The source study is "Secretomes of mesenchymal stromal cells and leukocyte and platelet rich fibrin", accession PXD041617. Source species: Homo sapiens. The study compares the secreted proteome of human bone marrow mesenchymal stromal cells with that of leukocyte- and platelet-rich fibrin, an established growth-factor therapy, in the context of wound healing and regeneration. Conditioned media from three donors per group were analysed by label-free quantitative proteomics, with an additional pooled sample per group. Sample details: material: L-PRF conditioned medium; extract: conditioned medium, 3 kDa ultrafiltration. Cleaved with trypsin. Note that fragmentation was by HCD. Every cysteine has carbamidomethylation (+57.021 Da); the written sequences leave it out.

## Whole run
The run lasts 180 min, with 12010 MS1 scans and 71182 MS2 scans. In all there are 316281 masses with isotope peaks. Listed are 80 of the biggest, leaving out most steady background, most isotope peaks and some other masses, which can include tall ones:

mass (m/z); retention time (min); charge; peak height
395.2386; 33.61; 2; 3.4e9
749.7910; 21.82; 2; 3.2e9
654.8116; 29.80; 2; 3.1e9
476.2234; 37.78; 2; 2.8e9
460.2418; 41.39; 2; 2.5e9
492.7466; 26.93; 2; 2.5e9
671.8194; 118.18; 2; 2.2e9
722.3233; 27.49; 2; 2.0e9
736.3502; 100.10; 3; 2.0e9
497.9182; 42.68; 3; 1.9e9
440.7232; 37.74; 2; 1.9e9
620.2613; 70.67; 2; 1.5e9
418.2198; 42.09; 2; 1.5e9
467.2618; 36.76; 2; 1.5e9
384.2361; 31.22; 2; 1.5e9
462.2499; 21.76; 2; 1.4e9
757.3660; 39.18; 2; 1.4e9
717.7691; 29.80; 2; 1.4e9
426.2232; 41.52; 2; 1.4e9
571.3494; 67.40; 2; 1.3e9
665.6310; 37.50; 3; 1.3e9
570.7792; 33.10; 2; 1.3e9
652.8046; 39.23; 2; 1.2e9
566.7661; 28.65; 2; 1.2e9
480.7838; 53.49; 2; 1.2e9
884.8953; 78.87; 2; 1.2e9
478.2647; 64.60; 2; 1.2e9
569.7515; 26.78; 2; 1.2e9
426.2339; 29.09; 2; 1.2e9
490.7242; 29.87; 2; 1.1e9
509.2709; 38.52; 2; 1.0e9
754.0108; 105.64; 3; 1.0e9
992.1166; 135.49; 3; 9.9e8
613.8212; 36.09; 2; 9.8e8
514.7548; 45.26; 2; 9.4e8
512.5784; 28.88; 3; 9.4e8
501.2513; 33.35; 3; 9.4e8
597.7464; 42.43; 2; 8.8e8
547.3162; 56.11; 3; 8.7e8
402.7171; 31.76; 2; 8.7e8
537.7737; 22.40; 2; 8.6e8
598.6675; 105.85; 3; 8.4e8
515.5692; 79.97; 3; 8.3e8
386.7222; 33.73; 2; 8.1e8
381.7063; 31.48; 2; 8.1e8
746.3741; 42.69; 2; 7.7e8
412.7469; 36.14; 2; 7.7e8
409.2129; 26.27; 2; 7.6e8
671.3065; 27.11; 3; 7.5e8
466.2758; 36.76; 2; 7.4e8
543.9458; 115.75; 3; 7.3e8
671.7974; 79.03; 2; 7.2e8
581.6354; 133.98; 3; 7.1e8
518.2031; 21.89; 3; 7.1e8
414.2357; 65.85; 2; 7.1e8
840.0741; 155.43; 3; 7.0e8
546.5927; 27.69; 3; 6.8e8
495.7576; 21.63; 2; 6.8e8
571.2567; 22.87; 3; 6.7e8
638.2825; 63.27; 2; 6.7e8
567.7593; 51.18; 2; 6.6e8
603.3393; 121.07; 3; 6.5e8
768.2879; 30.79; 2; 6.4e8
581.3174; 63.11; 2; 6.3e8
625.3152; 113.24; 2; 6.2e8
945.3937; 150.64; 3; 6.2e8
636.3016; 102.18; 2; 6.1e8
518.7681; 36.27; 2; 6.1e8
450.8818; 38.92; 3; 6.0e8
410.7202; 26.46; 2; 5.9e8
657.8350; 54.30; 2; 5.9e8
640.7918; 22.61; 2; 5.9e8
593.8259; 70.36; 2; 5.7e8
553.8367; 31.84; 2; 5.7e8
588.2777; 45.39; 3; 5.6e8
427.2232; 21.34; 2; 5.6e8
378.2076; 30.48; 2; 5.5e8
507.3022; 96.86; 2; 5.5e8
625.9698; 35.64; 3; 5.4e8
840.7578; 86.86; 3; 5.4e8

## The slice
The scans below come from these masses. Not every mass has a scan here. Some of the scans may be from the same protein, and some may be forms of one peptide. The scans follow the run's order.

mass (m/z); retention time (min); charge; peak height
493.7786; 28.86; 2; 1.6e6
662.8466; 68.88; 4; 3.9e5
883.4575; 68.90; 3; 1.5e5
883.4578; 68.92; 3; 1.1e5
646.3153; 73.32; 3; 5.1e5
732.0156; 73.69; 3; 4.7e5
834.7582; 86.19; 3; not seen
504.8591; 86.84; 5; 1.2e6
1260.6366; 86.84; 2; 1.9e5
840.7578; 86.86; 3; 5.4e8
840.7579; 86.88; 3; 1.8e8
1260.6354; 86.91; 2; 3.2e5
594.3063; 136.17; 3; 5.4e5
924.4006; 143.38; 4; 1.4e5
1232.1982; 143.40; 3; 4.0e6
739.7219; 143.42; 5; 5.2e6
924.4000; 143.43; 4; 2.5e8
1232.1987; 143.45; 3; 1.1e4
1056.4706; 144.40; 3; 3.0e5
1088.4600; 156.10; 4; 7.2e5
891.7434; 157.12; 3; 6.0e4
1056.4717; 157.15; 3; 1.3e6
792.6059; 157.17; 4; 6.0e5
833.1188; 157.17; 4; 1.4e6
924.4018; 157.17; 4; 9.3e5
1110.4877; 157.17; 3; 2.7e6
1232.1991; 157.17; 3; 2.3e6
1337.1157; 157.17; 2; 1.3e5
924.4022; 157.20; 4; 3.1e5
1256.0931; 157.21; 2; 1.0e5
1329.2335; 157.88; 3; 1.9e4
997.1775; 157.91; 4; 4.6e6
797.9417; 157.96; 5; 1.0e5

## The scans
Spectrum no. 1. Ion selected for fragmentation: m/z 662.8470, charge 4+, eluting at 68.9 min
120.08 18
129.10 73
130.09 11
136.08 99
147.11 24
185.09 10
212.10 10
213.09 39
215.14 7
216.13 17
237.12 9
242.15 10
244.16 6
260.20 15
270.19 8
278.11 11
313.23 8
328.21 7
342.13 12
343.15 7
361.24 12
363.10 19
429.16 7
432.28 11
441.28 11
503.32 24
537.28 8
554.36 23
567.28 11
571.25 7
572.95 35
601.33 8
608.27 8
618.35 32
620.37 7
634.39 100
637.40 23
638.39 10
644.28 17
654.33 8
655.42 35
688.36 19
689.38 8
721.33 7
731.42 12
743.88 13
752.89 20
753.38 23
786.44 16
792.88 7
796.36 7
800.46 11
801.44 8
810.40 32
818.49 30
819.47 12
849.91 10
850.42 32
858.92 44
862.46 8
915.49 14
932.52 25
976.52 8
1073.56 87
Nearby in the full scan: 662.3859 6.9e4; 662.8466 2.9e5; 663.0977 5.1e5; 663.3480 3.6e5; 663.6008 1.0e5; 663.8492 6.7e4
Suggested sequence: KAIQLTYNPDESSKPNMIDAATLK
Posterior probability: 99%
Source protein: Fibrinogen gamma chain (FGG, P02679)
Peak labels: 147.11 -> y1, 260.20 -> y2, 361.24 -> y3, 432.28 -> y4, 503.32 -> y5, 618.35 -> y6, 731.42 -> y7, 862.46 -> y8, 976.52 -> y9, 1073.56 -> y10, 537.28 -> y10++, 601.33 -> y11++, 688.36 -> y13++, 752.89 -> y14++, 810.40 -> y15++, 858.92 -> y16++, 572.95 -> y16+++, 313.23 -> b3, 441.28 -> b4, 554.36 -> b5, 655.42 -> b6, 328.21 -> b6++, 818.49 -> b7, 932.52 -> b8, 129.10 -> y1-H2O, 130.09 -> y1-NH3, 743.88 -> y14-H2O++, 849.91 -> y16-H2O++, 850.42 -> y16-NH3++, 637.40 -> b6-H2O, 638.39 -> b6-NH3, 800.46 -> b7-H2O, 801.44 -> b7-NH3, 915.49 -> b8-NH3, 185.09 -> PD-CO internal, 212.10 -> NP internal, 213.09 -> PD internal, 215.14 -> LT internal, 216.13 -> SK internal, 242.15 -> IQ internal, 278.11 -> YN internal, 342.13 -> PDE internal, 343.15 -> PNM internal, 571.25 -> PNMID internal, 644.28 -> PDESSK internal, 136.08 -> immonium Y, 753.38 -> y14++ 13C

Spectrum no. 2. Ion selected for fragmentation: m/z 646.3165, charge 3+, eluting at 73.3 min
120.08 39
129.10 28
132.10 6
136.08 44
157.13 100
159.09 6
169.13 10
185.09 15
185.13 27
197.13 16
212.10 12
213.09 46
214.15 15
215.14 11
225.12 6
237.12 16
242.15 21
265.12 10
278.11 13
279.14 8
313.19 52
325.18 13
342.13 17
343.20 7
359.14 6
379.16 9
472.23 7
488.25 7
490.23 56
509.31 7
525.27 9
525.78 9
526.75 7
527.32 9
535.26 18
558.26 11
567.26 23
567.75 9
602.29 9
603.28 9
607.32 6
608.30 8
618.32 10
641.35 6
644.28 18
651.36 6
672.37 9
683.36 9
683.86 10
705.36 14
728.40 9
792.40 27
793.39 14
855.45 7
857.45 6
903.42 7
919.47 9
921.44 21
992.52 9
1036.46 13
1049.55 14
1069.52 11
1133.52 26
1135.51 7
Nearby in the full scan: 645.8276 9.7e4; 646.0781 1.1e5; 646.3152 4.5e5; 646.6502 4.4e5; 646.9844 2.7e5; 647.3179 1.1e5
Suggested sequence: AIQLTYNPDESSKPNM(+15.99)I
Posterior probability: 98%
Source protein: Fibrinogen gamma chain (FGG, P02679)
Peak labels: 132.10 -> y1, 279.14 -> y2, 490.23 -> y4, 618.32 -> y5, 705.36 -> y6, 792.40 -> y7, 921.44 -> y8, 1036.46 -> y9, 1133.52 -> y10, 567.26 -> y10++, 185.13 -> b2, 313.19 -> b3, 527.32 -> b5, 903.42 -> b16++, 215.14 -> y2-CH4SO, 1069.52 -> y10-CH4SO, 558.26 -> y10-H2O++, 509.31 -> b5-H2O, 672.37 -> b6-H2O, 157.13 -> a2, 185.09 -> PD-CO internal, 212.10 -> NP internal, 213.09 -> PD internal, 214.15 -> IQ-CO internal, 237.12 -> TY-CO internal, 242.15 -> IQ internal, 265.12 -> TY internal, 278.11 -> YN internal, 325.18 -> QLT-H2O internal, 342.13 -> PDE internal, 343.20 -> QLT internal, 359.14 -> PNM(+15.99) internal, 379.16 -> TYN internal, 644.28 -> PDESSK internal, 136.08 -> immonium Y

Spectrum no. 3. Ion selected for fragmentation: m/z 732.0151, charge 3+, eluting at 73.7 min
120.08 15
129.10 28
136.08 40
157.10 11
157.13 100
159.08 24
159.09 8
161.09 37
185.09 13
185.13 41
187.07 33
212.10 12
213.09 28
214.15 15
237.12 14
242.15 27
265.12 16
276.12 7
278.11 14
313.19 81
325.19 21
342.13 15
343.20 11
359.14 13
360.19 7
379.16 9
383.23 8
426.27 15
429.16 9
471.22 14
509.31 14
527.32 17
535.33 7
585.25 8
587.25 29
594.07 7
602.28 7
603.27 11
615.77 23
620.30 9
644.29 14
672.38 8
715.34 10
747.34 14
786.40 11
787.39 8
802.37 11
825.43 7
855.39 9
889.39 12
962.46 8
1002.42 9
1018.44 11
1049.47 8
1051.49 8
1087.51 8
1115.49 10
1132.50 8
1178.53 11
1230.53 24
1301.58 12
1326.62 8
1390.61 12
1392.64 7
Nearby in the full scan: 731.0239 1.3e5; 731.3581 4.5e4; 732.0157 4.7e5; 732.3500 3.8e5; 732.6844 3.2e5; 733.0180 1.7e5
Against scan 2, the neutral mass is about 257.10 Da heavier. The peaks in common include that scan's b2, b3 and b5. Moved by the same mass: that scan's y4 to 747.34 (y7 here), y6 to 962.46 (y9 here), y8 to 1178.53 (y11 here), y10 to 1390.61 (y13 here).
Suggested sequence: AIQLTYNPDESSKPNM(+15.99)IDAA
Posterior probability: 90%
Competing matches: AIQLTYNPDESSKP(+15.99)NMIDAA 10%
Source protein: Fibrinogen gamma chain (FGG, P02679)
Peak labels under the best match: 161.09 -> y2, 276.12 -> y3, 747.34 -> y7, 962.46 -> y9, 1178.53 -> y11, 1390.61 -> y13, 185.13 -> b2, 313.19 -> b3, 426.27 -> b4, 527.32 -> b5, 1326.62 -> y13-CH4SO, 509.31 -> b5-H2O, 672.38 -> b6-H2O, 787.39 -> b7-NH3, 157.13 -> a2, 159.08 -> DA-CO internal, 185.09 -> PD-CO internal, 187.07 -> DA internal, 212.10 -> NP internal, 213.09 -> PD internal, 214.15 -> IQ-CO internal, 237.12 -> TY-CO internal, 242.15 -> IQ internal, 265.12 -> TY internal, 278.11 -> YN internal, 325.19 -> QLT-H2O internal, 342.13 -> PDE internal, 343.20 -> QLT internal, 359.14 -> PNM(+15.99) internal, 379.16 -> TYN internal, 587.25 -> PNM(+15.99)ID internal, 644.29 -> PDESSK internal, 136.08 -> immonium Y

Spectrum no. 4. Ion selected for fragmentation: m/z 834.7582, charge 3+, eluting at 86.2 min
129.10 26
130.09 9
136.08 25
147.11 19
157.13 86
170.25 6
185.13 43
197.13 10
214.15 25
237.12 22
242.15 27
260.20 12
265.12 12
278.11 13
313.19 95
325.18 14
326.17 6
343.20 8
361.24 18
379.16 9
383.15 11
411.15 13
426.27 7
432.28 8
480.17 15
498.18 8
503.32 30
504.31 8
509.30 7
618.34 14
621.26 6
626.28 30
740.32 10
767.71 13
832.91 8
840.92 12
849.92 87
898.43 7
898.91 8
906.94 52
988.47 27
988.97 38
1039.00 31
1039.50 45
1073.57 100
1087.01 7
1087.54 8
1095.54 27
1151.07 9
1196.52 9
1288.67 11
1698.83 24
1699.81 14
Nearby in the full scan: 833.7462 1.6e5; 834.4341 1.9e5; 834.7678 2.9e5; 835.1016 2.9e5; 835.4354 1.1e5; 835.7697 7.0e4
Suggested sequence: AIQLTYNPD(-18.01)ESSKPNMIDAATLK
Posterior probability: 30%
Competing matches: AIQLTYNPDES(-18.01)SKPNMIDAATLK 25%; AIQLTYNPDE(-18.01)SSKPNMIDAATLK 15%; AIQLTYNPDESS(-18.01)KPNMIDAATLK 10%
Source protein: Fibrinogen gamma chain (FGG, P02679)
Peak labels under the best match: 147.11 -> y1, 260.20 -> y2, 361.24 -> y3, 432.28 -> y4, 503.32 -> y5, 618.34 -> y6, 1073.57 -> y10, 1288.67 -> y12, 1698.83 -> y16, 849.92 -> y16++, 906.94 -> y17++, 988.47 -> y18++, 1039.00 -> y19++, 1095.54 -> y20++, 185.13 -> b2, 313.19 -> b3, 426.27 -> b4, 129.10 -> y1-H2O, 130.09 -> y1-NH3, 840.92 -> y16-H2O++, 898.43 -> y17-NH3++, 509.30 -> b5-H2O, 157.13 -> a2, 214.15 -> IQ-CO internal, 237.12 -> TY-CO internal, 242.15 -> IQ internal, 265.12 -> TY internal, 278.11 -> YN internal, 325.18 -> QLT-H2O internal, 343.20 -> QLT internal, 411.15 -> PD(-18.01)ES internal, 498.18 -> PD(-18.01)ESS internal, 626.28 -> PD(-18.01)ESSK internal, 136.08 -> immonium Y, 988.97 -> y18++ 13C, 1039.50 -> y19++ 13C

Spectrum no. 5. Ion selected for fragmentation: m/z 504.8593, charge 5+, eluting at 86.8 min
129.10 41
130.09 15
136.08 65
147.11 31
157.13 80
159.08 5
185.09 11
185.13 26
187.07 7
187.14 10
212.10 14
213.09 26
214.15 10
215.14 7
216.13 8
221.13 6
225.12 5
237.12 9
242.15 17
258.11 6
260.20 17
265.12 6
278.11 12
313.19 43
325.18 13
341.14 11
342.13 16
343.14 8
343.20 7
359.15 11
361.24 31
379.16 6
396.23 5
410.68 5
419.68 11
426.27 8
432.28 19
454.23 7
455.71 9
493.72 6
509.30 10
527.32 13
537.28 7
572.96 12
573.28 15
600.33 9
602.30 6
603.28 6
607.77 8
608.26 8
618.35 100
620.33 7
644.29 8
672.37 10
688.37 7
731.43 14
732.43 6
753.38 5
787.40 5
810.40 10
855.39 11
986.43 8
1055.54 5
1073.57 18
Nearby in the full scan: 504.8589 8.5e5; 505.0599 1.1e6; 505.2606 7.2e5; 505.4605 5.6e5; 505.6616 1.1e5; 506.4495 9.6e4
Compared with scan 1, the neutral mass is about 128.10 Da lighter. The peaks in common include scan 1's y4, y6, y7, y10, y10++, y13++, y15++ and y16+++. Shifted by that mass: scan 1's b3 to 185.13 (b2 here), b4 to 313.19 (b3 here), b5 to 426.27 (b4 here), b6 to 527.32 (b5 here).
Suggested sequence: AIQLTYNPDESSKPNMIDAATLK
Posterior probability: 99%
Source protein: Fibrinogen gamma chain (FGG, P02679)
Peak labels: 147.11 -> y1, 260.20 -> y2, 361.24 -> y3, 432.28 -> y4, 618.35 -> y6, 731.43 -> y7, 1073.57 -> y10, 537.28 -> y10++, 688.37 -> y13++, 810.40 -> y15++, 572.96 -> y16+++, 185.13 -> b2, 313.19 -> b3, 426.27 -> b4, 527.32 -> b5, 129.10 -> y1-H2O, 130.09 -> y1-NH3, 600.33 -> y6-H2O, 1055.54 -> y10-H2O, 509.30 -> b5-H2O, 672.37 -> b6-H2O, 787.40 -> b7-NH3, 157.13 -> a2, 159.08 -> DA-CO internal, 185.09 -> PD-CO internal, 187.07 -> DA internal, 187.14 -> LT-CO internal, 212.10 -> NP internal, 213.09 -> PD internal, 214.15 -> IQ-CO internal, 215.14 -> LT internal, 216.13 -> SK internal, 237.12 -> TY-CO internal, 242.15 -> IQ internal, 258.11 -> DAA internal, 265.12 -> TY internal, 278.11 -> YN internal, 325.18 -> QLT-H2O internal, 342.13 -> PDE internal, 343.20 -> QLT internal, 359.15 -> DAAT internal, 644.29 -> PDESSK internal, 136.08 -> immonium Y

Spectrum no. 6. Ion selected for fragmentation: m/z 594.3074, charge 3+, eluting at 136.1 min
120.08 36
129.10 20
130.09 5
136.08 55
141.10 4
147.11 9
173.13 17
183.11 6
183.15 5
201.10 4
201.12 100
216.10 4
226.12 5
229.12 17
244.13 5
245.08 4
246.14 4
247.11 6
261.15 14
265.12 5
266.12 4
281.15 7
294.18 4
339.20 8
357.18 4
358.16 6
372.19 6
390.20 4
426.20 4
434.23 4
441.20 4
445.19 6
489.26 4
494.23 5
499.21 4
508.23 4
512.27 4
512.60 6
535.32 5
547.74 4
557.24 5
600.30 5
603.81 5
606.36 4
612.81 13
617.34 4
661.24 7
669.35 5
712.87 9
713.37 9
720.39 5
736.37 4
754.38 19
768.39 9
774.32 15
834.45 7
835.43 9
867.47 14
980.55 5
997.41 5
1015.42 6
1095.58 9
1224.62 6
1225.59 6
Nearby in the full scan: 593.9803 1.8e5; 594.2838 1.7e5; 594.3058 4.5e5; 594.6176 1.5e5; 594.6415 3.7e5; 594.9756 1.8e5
Suggested sequence: DLQSLEDILHQVENK
Posterior probability: 99%
Source protein: Fibrinogen gamma chain (FGG, P02679)
Peak labels: 147.11 -> y1, 261.15 -> y2, 390.20 -> y3, 489.26 -> y4, 754.38 -> y6, 867.47 -> y7, 434.23 -> y7++, 980.55 -> y8, 1095.58 -> y9, 1224.62 -> y10, 612.81 -> y10++, 669.35 -> y11++, 712.87 -> y12++, 229.12 -> b2, 357.18 -> b3, 129.10 -> y1-H2O, 130.09 -> y1-NH3, 244.13 -> y2-NH3, 372.19 -> y3-H2O, 600.30 -> y5-NH3, 736.37 -> y6-H2O, 603.81 -> y10-H2O++, 768.39 -> y13-NH3++, 426.20 -> b4-H2O, 201.12 -> a2, 216.10 -> QS internal, 245.08 -> ED internal, 266.12 -> HQ internal, 358.16 -> LED internal, 445.19 -> SLED internal, 713.37 -> y12++ 13C

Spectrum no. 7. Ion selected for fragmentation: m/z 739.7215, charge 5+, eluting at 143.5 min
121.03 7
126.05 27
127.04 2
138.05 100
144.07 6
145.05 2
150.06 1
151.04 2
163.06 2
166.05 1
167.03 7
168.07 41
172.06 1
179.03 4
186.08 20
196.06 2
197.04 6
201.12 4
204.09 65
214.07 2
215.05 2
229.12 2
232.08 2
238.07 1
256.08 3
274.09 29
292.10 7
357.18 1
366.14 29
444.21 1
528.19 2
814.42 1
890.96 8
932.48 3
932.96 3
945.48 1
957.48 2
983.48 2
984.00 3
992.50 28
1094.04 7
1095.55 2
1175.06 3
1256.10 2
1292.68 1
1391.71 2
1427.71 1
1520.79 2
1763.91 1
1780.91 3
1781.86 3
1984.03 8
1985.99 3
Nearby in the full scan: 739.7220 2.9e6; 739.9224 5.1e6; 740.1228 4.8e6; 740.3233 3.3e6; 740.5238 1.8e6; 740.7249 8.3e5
Suggested sequence: DLQSLEDILHQVEN(+1913.68)K
Posterior probability: 90%
Source protein: Fibrinogen gamma chain (FGG, P02679)
Peak labels: 229.12 -> b2, 357.18 -> b3, 444.21 -> b4, 1391.71 -> b12, 1520.79 -> b13, 201.12 -> a2, 138.05 -> ox HexNAc fragment, 144.07 -> ox HexNAc fragment, 168.07 -> ox HexNAc-2H2O, 186.08 -> ox HexNAc-H2O, 204.09 -> ox HexNAc, 274.09 -> ox NeuAc-H2O, 292.10 -> ox NeuAc, 366.14 -> ox HexHexNAc, 528.19 -> ox Hex2HexNAc, 890.96 -> Y0++, 992.50 -> Y1++, 1094.04 -> Y2++, 1175.06 -> Y3++, 1256.10 -> Y4++, 1780.91 -> Y0

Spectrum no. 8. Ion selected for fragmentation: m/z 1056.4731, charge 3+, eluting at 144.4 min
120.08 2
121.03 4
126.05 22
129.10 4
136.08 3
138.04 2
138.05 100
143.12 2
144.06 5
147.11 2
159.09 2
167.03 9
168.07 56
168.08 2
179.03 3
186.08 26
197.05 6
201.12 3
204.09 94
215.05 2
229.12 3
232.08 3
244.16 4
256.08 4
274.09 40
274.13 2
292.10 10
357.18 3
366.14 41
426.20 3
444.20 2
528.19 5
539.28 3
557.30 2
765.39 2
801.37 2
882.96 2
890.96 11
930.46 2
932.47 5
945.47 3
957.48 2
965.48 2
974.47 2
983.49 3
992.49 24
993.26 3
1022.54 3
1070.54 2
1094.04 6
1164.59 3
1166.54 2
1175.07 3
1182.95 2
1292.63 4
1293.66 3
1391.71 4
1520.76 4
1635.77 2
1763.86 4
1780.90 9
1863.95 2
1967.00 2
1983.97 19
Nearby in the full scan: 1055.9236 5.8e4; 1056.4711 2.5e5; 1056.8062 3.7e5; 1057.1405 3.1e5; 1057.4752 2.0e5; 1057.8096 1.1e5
Suggested sequence: DLQSLEDILHQVEN(+1386.49)K
Posterior probability: 90%
Source protein: Fibrinogen gamma chain (FGG, P02679)
Peak labels: 147.11 -> y1, 229.12 -> b2, 357.18 -> b3, 444.20 -> b4, 557.30 -> b5, 801.37 -> b7, 1164.59 -> b10, 1292.63 -> b11, 1391.71 -> b12, 1520.76 -> b13, 129.10 -> y1-H2O, 426.20 -> b4-H2O, 539.28 -> b5-H2O, 201.12 -> a2, 138.05 -> ox HexNAc fragment, 144.06 -> ox HexNAc fragment, 168.07 -> ox HexNAc-2H2O, 186.08 -> ox HexNAc-H2O, 204.09 -> ox HexNAc, 274.09 -> ox NeuAc-H2O, 292.10 -> ox NeuAc, 366.14 -> ox HexHexNAc, 528.19 -> ox Hex2HexNAc, 890.96 -> Y0++, 992.49 -> Y1++, 1094.04 -> Y2++, 1175.07 -> Y3++, 1780.90 -> Y0, 1983.97 -> Y1

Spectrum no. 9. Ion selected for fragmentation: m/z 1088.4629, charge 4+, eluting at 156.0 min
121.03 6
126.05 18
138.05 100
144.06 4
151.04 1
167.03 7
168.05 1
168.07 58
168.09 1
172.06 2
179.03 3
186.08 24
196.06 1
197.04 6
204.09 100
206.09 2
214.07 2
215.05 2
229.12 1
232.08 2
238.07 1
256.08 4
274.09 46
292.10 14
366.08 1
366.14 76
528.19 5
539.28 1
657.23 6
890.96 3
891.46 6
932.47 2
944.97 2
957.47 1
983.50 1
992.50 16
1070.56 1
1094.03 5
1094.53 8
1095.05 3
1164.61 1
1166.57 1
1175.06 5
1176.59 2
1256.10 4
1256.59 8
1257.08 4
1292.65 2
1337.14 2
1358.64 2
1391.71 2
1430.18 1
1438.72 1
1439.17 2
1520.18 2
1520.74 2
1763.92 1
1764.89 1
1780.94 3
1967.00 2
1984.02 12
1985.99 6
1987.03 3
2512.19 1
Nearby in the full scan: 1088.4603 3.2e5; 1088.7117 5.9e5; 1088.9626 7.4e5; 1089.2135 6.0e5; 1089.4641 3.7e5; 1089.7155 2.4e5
Suggested sequence: DLQSLEDILHQVEN(+2569.90)K
Posterior probability: 90%
Source protein: Fibrinogen gamma chain (FGG, P02679)
Peak labels: 229.12 -> b2, 1164.61 -> b10, 1292.65 -> b11, 1391.71 -> b12, 1520.74 -> b13, 539.28 -> b5-H2O, 138.05 -> ox HexNAc fragment, 144.06 -> ox HexNAc fragment, 168.07 -> ox HexNAc-2H2O, 186.08 -> ox HexNAc-H2O, 204.09 -> ox HexNAc, 274.09 -> ox NeuAc-H2O, 292.10 -> ox NeuAc, 366.14 -> ox HexHexNAc, 528.19 -> ox Hex2HexNAc, 657.23 -> ox HexHexNAcNeuAc, 890.96 -> Y0++, 992.50 -> Y1++, 1094.03 -> Y2++, 1175.06 -> Y3++, 1256.10 -> Y4++, 1337.14 -> Y5++, 1780.94 -> Y0, 1984.02 -> Y1, 891.46 -> Y0++ 13C, 1094.53 -> Y2++ 13C, 1256.59 -> Y4++ 13C

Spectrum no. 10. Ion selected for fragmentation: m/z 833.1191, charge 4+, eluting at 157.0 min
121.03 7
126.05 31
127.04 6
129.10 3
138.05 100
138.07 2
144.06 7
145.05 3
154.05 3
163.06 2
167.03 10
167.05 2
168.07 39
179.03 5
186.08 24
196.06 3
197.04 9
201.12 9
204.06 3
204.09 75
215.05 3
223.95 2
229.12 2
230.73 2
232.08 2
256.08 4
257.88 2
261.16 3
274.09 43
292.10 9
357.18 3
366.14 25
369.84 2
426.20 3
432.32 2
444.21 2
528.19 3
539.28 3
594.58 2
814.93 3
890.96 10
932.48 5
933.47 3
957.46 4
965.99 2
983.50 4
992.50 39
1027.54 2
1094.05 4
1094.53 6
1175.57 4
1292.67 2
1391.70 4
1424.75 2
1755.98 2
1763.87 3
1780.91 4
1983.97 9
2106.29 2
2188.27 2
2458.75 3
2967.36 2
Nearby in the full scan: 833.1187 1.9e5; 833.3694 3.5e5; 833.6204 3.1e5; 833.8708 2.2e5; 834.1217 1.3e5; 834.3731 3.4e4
Suggested sequence: DLQSLEDILHQVEN(+1548.54)K
Posterior probability: 90%
Source protein: Fibrinogen gamma chain (FGG, P02679)
Peak labels: 261.16 -> y2, 1424.75 -> y12, 229.12 -> b2, 357.18 -> b3, 444.21 -> b4, 1027.54 -> b9, 1391.70 -> b12, 129.10 -> y1-H2O, 426.20 -> b4-H2O, 539.28 -> b5-H2O, 201.12 -> a2, 138.05 -> ox HexNAc fragment, 144.06 -> ox HexNAc fragment, 168.07 -> ox HexNAc-2H2O, 186.08 -> ox HexNAc-H2O, 204.09 -> ox HexNAc, 274.09 -> ox NeuAc-H2O, 292.10 -> ox NeuAc, 366.14 -> ox HexHexNAc, 528.19 -> ox Hex2HexNAc, 890.96 -> Y0++, 992.50 -> Y1++, 1094.05 -> Y2++, 1780.91 -> Y0, 1983.97 -> Y1

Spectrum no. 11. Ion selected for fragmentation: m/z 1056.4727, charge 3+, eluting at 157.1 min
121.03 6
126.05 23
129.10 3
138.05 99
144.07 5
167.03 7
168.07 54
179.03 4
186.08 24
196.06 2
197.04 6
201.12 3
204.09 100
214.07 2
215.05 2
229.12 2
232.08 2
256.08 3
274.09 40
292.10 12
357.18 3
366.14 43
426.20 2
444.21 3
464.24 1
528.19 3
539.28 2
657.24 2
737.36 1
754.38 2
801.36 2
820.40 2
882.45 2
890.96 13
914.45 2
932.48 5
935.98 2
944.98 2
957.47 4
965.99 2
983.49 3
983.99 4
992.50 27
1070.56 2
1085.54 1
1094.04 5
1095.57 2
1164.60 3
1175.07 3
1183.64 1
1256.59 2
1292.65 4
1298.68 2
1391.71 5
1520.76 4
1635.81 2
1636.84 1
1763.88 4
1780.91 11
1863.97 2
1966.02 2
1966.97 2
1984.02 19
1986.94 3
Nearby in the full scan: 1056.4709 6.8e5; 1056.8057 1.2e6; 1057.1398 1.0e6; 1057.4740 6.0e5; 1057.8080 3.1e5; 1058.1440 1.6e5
Suggested sequence: DLQSLEDILHQVEN(+1386.49)K
Posterior probability: 90%
Source protein: Fibrinogen gamma chain (FGG, P02679)
Peak labels: 754.38 -> y6, 1095.57 -> y9, 229.12 -> b2, 357.18 -> b3, 444.21 -> b4, 801.36 -> b7, 914.45 -> b8, 1164.60 -> b10, 1292.65 -> b11, 1391.71 -> b12, 1520.76 -> b13, 129.10 -> y1-H2O, 737.36 -> y6-NH3, 426.20 -> b4-H2O, 539.28 -> b5-H2O, 201.12 -> a2, 138.05 -> ox HexNAc fragment, 144.07 -> ox HexNAc fragment, 168.07 -> ox HexNAc-2H2O, 186.08 -> ox HexNAc-H2O, 204.09 -> ox HexNAc, 274.09 -> ox NeuAc-H2O, 292.10 -> ox NeuAc, 366.14 -> ox HexHexNAc, 528.19 -> ox Hex2HexNAc, 657.24 -> ox HexHexNAcNeuAc, 890.96 -> Y0++, 992.50 -> Y1++, 1094.04 -> Y2++, 1175.07 -> Y3++, 1780.91 -> Y0

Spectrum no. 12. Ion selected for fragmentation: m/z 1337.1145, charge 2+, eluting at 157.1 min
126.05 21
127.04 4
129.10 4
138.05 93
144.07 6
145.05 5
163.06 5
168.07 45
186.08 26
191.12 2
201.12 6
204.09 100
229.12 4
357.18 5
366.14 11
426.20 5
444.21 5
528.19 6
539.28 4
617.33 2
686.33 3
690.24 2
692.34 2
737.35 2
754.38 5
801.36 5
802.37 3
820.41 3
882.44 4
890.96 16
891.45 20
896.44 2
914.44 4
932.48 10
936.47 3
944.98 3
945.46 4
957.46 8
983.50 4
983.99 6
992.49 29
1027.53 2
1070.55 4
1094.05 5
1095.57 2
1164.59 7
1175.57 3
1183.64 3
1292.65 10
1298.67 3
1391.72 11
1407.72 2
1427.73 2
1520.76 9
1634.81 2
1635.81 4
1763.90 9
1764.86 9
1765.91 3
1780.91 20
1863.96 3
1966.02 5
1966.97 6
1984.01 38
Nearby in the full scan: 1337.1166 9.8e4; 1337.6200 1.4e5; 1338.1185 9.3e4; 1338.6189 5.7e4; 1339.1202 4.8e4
Suggested sequence: DLQSLEDILHQVEN(+892.32)K
Posterior probability: 90%
Source protein: Fibrinogen gamma chain (FGG, P02679)
Peak labels: 617.33 -> y5, 754.38 -> y6, 1095.57 -> y9, 229.12 -> b2, 357.18 -> b3, 444.21 -> b4, 686.33 -> b6, 801.36 -> b7, 914.44 -> b8, 1027.53 -> b9, 1164.59 -> b10, 1292.65 -> b11, 1391.72 -> b12, 1520.76 -> b13, 1634.81 -> b14, 129.10 -> y1-H2O, 737.35 -> y6-NH3, 1407.72 -> y12-NH3, 426.20 -> b4-H2O, 539.28 -> b5-H2O, 896.44 -> b8-H2O, 201.12 -> a2, 138.05 -> ox HexNAc fragment, 144.07 -> ox HexNAc fragment, 168.07 -> ox HexNAc-2H2O, 186.08 -> ox HexNAc-H2O, 204.09 -> ox HexNAc, 366.14 -> ox HexHexNAc, 528.19 -> ox Hex2HexNAc, 890.96 -> Y0++, 992.49 -> Y1++, 1094.05 -> Y2++, 1780.91 -> Y0, 1984.01 -> Y1, 891.45 -> Y0++ 13C, 1635.81 -> b14 13C

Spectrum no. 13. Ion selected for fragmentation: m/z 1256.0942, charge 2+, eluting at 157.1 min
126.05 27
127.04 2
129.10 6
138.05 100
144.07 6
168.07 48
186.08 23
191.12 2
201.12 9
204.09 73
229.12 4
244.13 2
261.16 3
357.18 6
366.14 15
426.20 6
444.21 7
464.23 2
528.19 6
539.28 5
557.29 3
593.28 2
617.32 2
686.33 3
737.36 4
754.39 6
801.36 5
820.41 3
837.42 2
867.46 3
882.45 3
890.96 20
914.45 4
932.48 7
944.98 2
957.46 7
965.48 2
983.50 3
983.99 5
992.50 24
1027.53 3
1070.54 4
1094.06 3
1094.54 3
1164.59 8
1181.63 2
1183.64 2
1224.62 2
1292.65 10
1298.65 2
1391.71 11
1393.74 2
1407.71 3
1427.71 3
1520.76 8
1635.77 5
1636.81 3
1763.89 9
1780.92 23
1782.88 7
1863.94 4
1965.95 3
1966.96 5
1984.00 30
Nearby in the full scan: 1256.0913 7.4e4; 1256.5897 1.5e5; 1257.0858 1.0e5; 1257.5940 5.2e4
Suggested sequence: DLQSLEDILHQVEN(+730.26)K
Posterior probability: 90%
Source protein: Fibrinogen gamma chain (FGG, P02679)
Peak labels: 261.16 -> y2, 617.32 -> y5, 754.39 -> y6, 867.46 -> y7, 1224.62 -> y10, 229.12 -> b2, 357.18 -> b3, 444.21 -> b4, 557.29 -> b5, 686.33 -> b6, 801.36 -> b7, 914.45 -> b8, 1027.53 -> b9, 1164.59 -> b10, 1292.65 -> b11, 1391.71 -> b12, 1520.76 -> b13, 129.10 -> y1-H2O, 244.13 -> y2-NH3, 737.36 -> y6-NH3, 1407.71 -> y12-NH3, 426.20 -> b4-H2O, 539.28 -> b5-H2O, 201.12 -> a2, 138.05 -> ox HexNAc fragment, 144.07 -> ox HexNAc fragment, 168.07 -> ox HexNAc-2H2O, 186.08 -> ox HexNAc-H2O, 204.09 -> ox HexNAc, 366.14 -> ox HexHexNAc, 528.19 -> ox Hex2HexNAc, 890.96 -> Y0++, 992.50 -> Y1++, 1780.92 -> Y0, 1984.00 -> Y1

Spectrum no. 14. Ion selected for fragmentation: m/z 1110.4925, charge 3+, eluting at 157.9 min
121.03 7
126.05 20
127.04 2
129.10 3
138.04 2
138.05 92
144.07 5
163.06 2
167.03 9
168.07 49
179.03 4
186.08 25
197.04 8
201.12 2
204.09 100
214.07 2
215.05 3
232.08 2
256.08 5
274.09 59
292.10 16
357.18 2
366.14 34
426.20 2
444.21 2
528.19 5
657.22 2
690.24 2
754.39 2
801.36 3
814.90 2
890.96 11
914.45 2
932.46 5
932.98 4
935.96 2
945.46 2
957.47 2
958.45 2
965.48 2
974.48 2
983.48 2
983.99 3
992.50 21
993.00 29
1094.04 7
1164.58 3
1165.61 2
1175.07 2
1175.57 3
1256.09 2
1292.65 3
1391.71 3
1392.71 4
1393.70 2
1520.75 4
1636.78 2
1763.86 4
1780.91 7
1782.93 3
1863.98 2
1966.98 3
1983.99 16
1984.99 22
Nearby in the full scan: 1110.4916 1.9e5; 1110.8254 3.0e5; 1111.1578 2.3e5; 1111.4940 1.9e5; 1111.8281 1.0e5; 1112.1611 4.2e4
Suggested sequence: DLQSLEDILHQVEN(+1548.54)K
Posterior probability: 90%
Source protein: Fibrinogen gamma chain (FGG, P02679)
Peak labels: 754.39 -> y6, 357.18 -> b3, 444.21 -> b4, 801.36 -> b7, 914.45 -> b8, 1164.58 -> b10, 1292.65 -> b11, 1391.71 -> b12, 1520.75 -> b13, 129.10 -> y1-H2O, 426.20 -> b4-H2O, 201.12 -> a2, 138.05 -> ox HexNAc fragment, 144.07 -> ox HexNAc fragment, 168.07 -> ox HexNAc-2H2O, 186.08 -> ox HexNAc-H2O, 204.09 -> ox HexNAc, 274.09 -> ox NeuAc-H2O, 292.10 -> ox NeuAc, 366.14 -> ox HexHexNAc, 528.19 -> ox Hex2HexNAc, 657.22 -> ox HexHexNAcNeuAc, 890.96 -> Y0++, 992.50 -> Y1++, 1094.04 -> Y2++, 1175.07 -> Y3++, 1256.09 -> Y4++, 1780.91 -> Y0, 1983.99 -> Y1, 993.00 -> Y1++ 13C, 1175.57 -> Y3++ 13C, 1392.71 -> b12 13C, 1984.99 -> Y1 13C

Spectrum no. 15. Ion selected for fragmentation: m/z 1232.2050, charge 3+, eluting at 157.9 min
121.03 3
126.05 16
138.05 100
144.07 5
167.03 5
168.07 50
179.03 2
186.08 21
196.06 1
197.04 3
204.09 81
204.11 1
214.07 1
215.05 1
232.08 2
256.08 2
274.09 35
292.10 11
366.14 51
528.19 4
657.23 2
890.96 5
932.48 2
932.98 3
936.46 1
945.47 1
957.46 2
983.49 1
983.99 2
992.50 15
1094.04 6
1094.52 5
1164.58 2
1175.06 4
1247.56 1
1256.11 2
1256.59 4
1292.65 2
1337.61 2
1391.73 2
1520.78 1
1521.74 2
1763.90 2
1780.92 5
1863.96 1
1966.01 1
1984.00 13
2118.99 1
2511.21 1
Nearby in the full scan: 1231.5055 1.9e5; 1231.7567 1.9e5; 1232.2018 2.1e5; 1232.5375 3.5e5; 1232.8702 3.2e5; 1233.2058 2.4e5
Suggested sequence: DLQSLEDILHQVEN(+1913.68)K
Posterior probability: 90%
Source protein: Fibrinogen gamma chain (FGG, P02679)
Peak labels: 1164.58 -> b10, 1292.65 -> b11, 1391.73 -> b12, 1520.78 -> b13, 138.05 -> ox HexNAc fragment, 144.07 -> ox HexNAc fragment, 168.07 -> ox HexNAc-2H2O, 186.08 -> ox HexNAc-H2O, 204.09 -> ox HexNAc, 274.09 -> ox NeuAc-H2O, 292.10 -> ox NeuAc, 366.14 -> ox HexHexNAc, 528.19 -> ox Hex2HexNAc, 657.23 -> ox HexHexNAcNeuAc, 890.96 -> Y0++, 992.50 -> Y1++, 1094.04 -> Y2++, 1175.06 -> Y3++, 1256.11 -> Y4++, 1780.92 -> Y0, 1984.00 -> Y1, 2511.21 -> Y4

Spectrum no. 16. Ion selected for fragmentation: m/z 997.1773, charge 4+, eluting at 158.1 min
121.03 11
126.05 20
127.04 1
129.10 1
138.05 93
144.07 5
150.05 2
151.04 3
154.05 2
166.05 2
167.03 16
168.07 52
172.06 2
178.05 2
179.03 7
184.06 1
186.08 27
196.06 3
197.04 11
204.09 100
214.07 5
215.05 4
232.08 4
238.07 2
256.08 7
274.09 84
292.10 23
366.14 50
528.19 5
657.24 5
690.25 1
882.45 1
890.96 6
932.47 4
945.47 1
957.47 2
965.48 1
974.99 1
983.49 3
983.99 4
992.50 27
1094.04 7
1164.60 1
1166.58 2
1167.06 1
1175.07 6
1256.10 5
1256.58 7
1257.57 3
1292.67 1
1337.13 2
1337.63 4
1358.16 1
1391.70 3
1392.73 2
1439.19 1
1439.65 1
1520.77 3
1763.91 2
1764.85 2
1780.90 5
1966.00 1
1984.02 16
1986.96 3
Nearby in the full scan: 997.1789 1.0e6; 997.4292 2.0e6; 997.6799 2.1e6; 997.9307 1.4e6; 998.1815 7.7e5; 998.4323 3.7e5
Suggested sequence: DLQSLEDILHQVEN(+2204.77)K
Posterior probability: 90%
Source protein: Fibrinogen gamma chain (FGG, P02679)
Peak labels: 1164.60 -> b10, 1292.67 -> b11, 1391.70 -> b12, 1520.77 -> b13, 129.10 -> y1-H2O, 138.05 -> ox HexNAc fragment, 144.07 -> ox HexNAc fragment, 168.07 -> ox HexNAc-2H2O, 186.08 -> ox HexNAc-H2O, 204.09 -> ox HexNAc, 274.09 -> ox NeuAc-H2O, 292.10 -> ox NeuAc, 366.14 -> ox HexHexNAc, 528.19 -> ox Hex2HexNAc, 657.24 -> ox HexHexNAcNeuAc, 890.96 -> Y0++, 992.50 -> Y1++, 1094.04 -> Y2++, 1175.07 -> Y3++, 1256.10 -> Y4++, 1337.13 -> Y5++, 1780.90 -> Y0, 1984.02 -> Y1, 1337.63 -> Y5++ 13C

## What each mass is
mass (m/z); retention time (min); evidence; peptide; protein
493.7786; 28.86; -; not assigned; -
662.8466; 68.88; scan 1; KAIQLTYNPDESSKPNMIDAATLK; FGG
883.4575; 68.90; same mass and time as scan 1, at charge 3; KAIQLTYNPDESSKPNMIDAATLK; FGG
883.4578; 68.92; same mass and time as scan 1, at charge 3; KAIQLTYNPDESSKPNMIDAATLK; FGG
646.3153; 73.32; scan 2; AIQLTYNPDESSKPNM(+15.99)I; FGG
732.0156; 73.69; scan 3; AIQLTYNPDESSKPNM(+15.99)IDAA (site uncertain); FGG
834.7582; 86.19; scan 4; AIQLTYNPD(-18.01)ESSKPNMIDAATLK (site uncertain); FGG
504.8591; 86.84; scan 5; AIQLTYNPDESSKPNMIDAATLK; FGG
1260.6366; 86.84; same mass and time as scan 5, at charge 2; AIQLTYNPDESSKPNMIDAATLK; FGG
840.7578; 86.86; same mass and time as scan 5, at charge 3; AIQLTYNPDESSKPNMIDAATLK; FGG
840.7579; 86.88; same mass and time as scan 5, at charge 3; AIQLTYNPDESSKPNMIDAATLK; FGG
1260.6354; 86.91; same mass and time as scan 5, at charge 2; AIQLTYNPDESSKPNMIDAATLK; FGG
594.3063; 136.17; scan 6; DLQSLEDILHQVENK; FGG
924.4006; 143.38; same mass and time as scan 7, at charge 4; DLQSLEDILHQVEN(+1913.68)K; FGG
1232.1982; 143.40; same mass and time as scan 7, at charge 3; DLQSLEDILHQVEN(+1913.68)K; FGG
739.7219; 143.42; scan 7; DLQSLEDILHQVEN(+1913.68)K; FGG
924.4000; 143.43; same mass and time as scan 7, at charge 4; DLQSLEDILHQVEN(+1913.68)K; FGG
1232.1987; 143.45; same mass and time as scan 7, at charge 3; DLQSLEDILHQVEN(+1913.68)K; FGG
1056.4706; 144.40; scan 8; DLQSLEDILHQVEN(+1386.49)K; FGG
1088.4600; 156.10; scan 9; DLQSLEDILHQVEN(+2569.90)K; FGG
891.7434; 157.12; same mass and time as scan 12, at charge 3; DLQSLEDILHQVEN(+892.32)K; FGG
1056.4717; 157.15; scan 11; DLQSLEDILHQVEN(+1386.49)K; FGG
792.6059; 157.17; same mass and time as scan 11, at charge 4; DLQSLEDILHQVEN(+1386.49)K; FGG
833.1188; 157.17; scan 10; DLQSLEDILHQVEN(+1548.54)K; FGG
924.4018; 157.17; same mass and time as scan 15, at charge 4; DLQSLEDILHQVEN(+1913.68)K; FGG
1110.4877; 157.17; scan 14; DLQSLEDILHQVEN(+1548.54)K; FGG
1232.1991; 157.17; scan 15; DLQSLEDILHQVEN(+1913.68)K; FGG
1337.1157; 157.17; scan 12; DLQSLEDILHQVEN(+892.32)K; FGG
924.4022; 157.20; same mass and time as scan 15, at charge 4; DLQSLEDILHQVEN(+1913.68)K; FGG
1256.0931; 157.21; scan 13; DLQSLEDILHQVEN(+730.26)K; FGG
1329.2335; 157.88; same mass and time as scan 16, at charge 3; DLQSLEDILHQVEN(+2204.77)K; FGG
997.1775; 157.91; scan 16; DLQSLEDILHQVEN(+2204.77)K; FGG
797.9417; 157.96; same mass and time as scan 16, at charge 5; DLQSLEDILHQVEN(+2204.77)K; FGG

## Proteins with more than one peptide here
- Scans 1, 2, 3, 4, 5, 6, 7, 8, 9, 10, 11, 12, 13, 14, 15 and 16: 5 peptides of Fibrinogen gamma chain (FGG, P02679). These scans cover residues 65-79 and 88-111 of its 453 residues.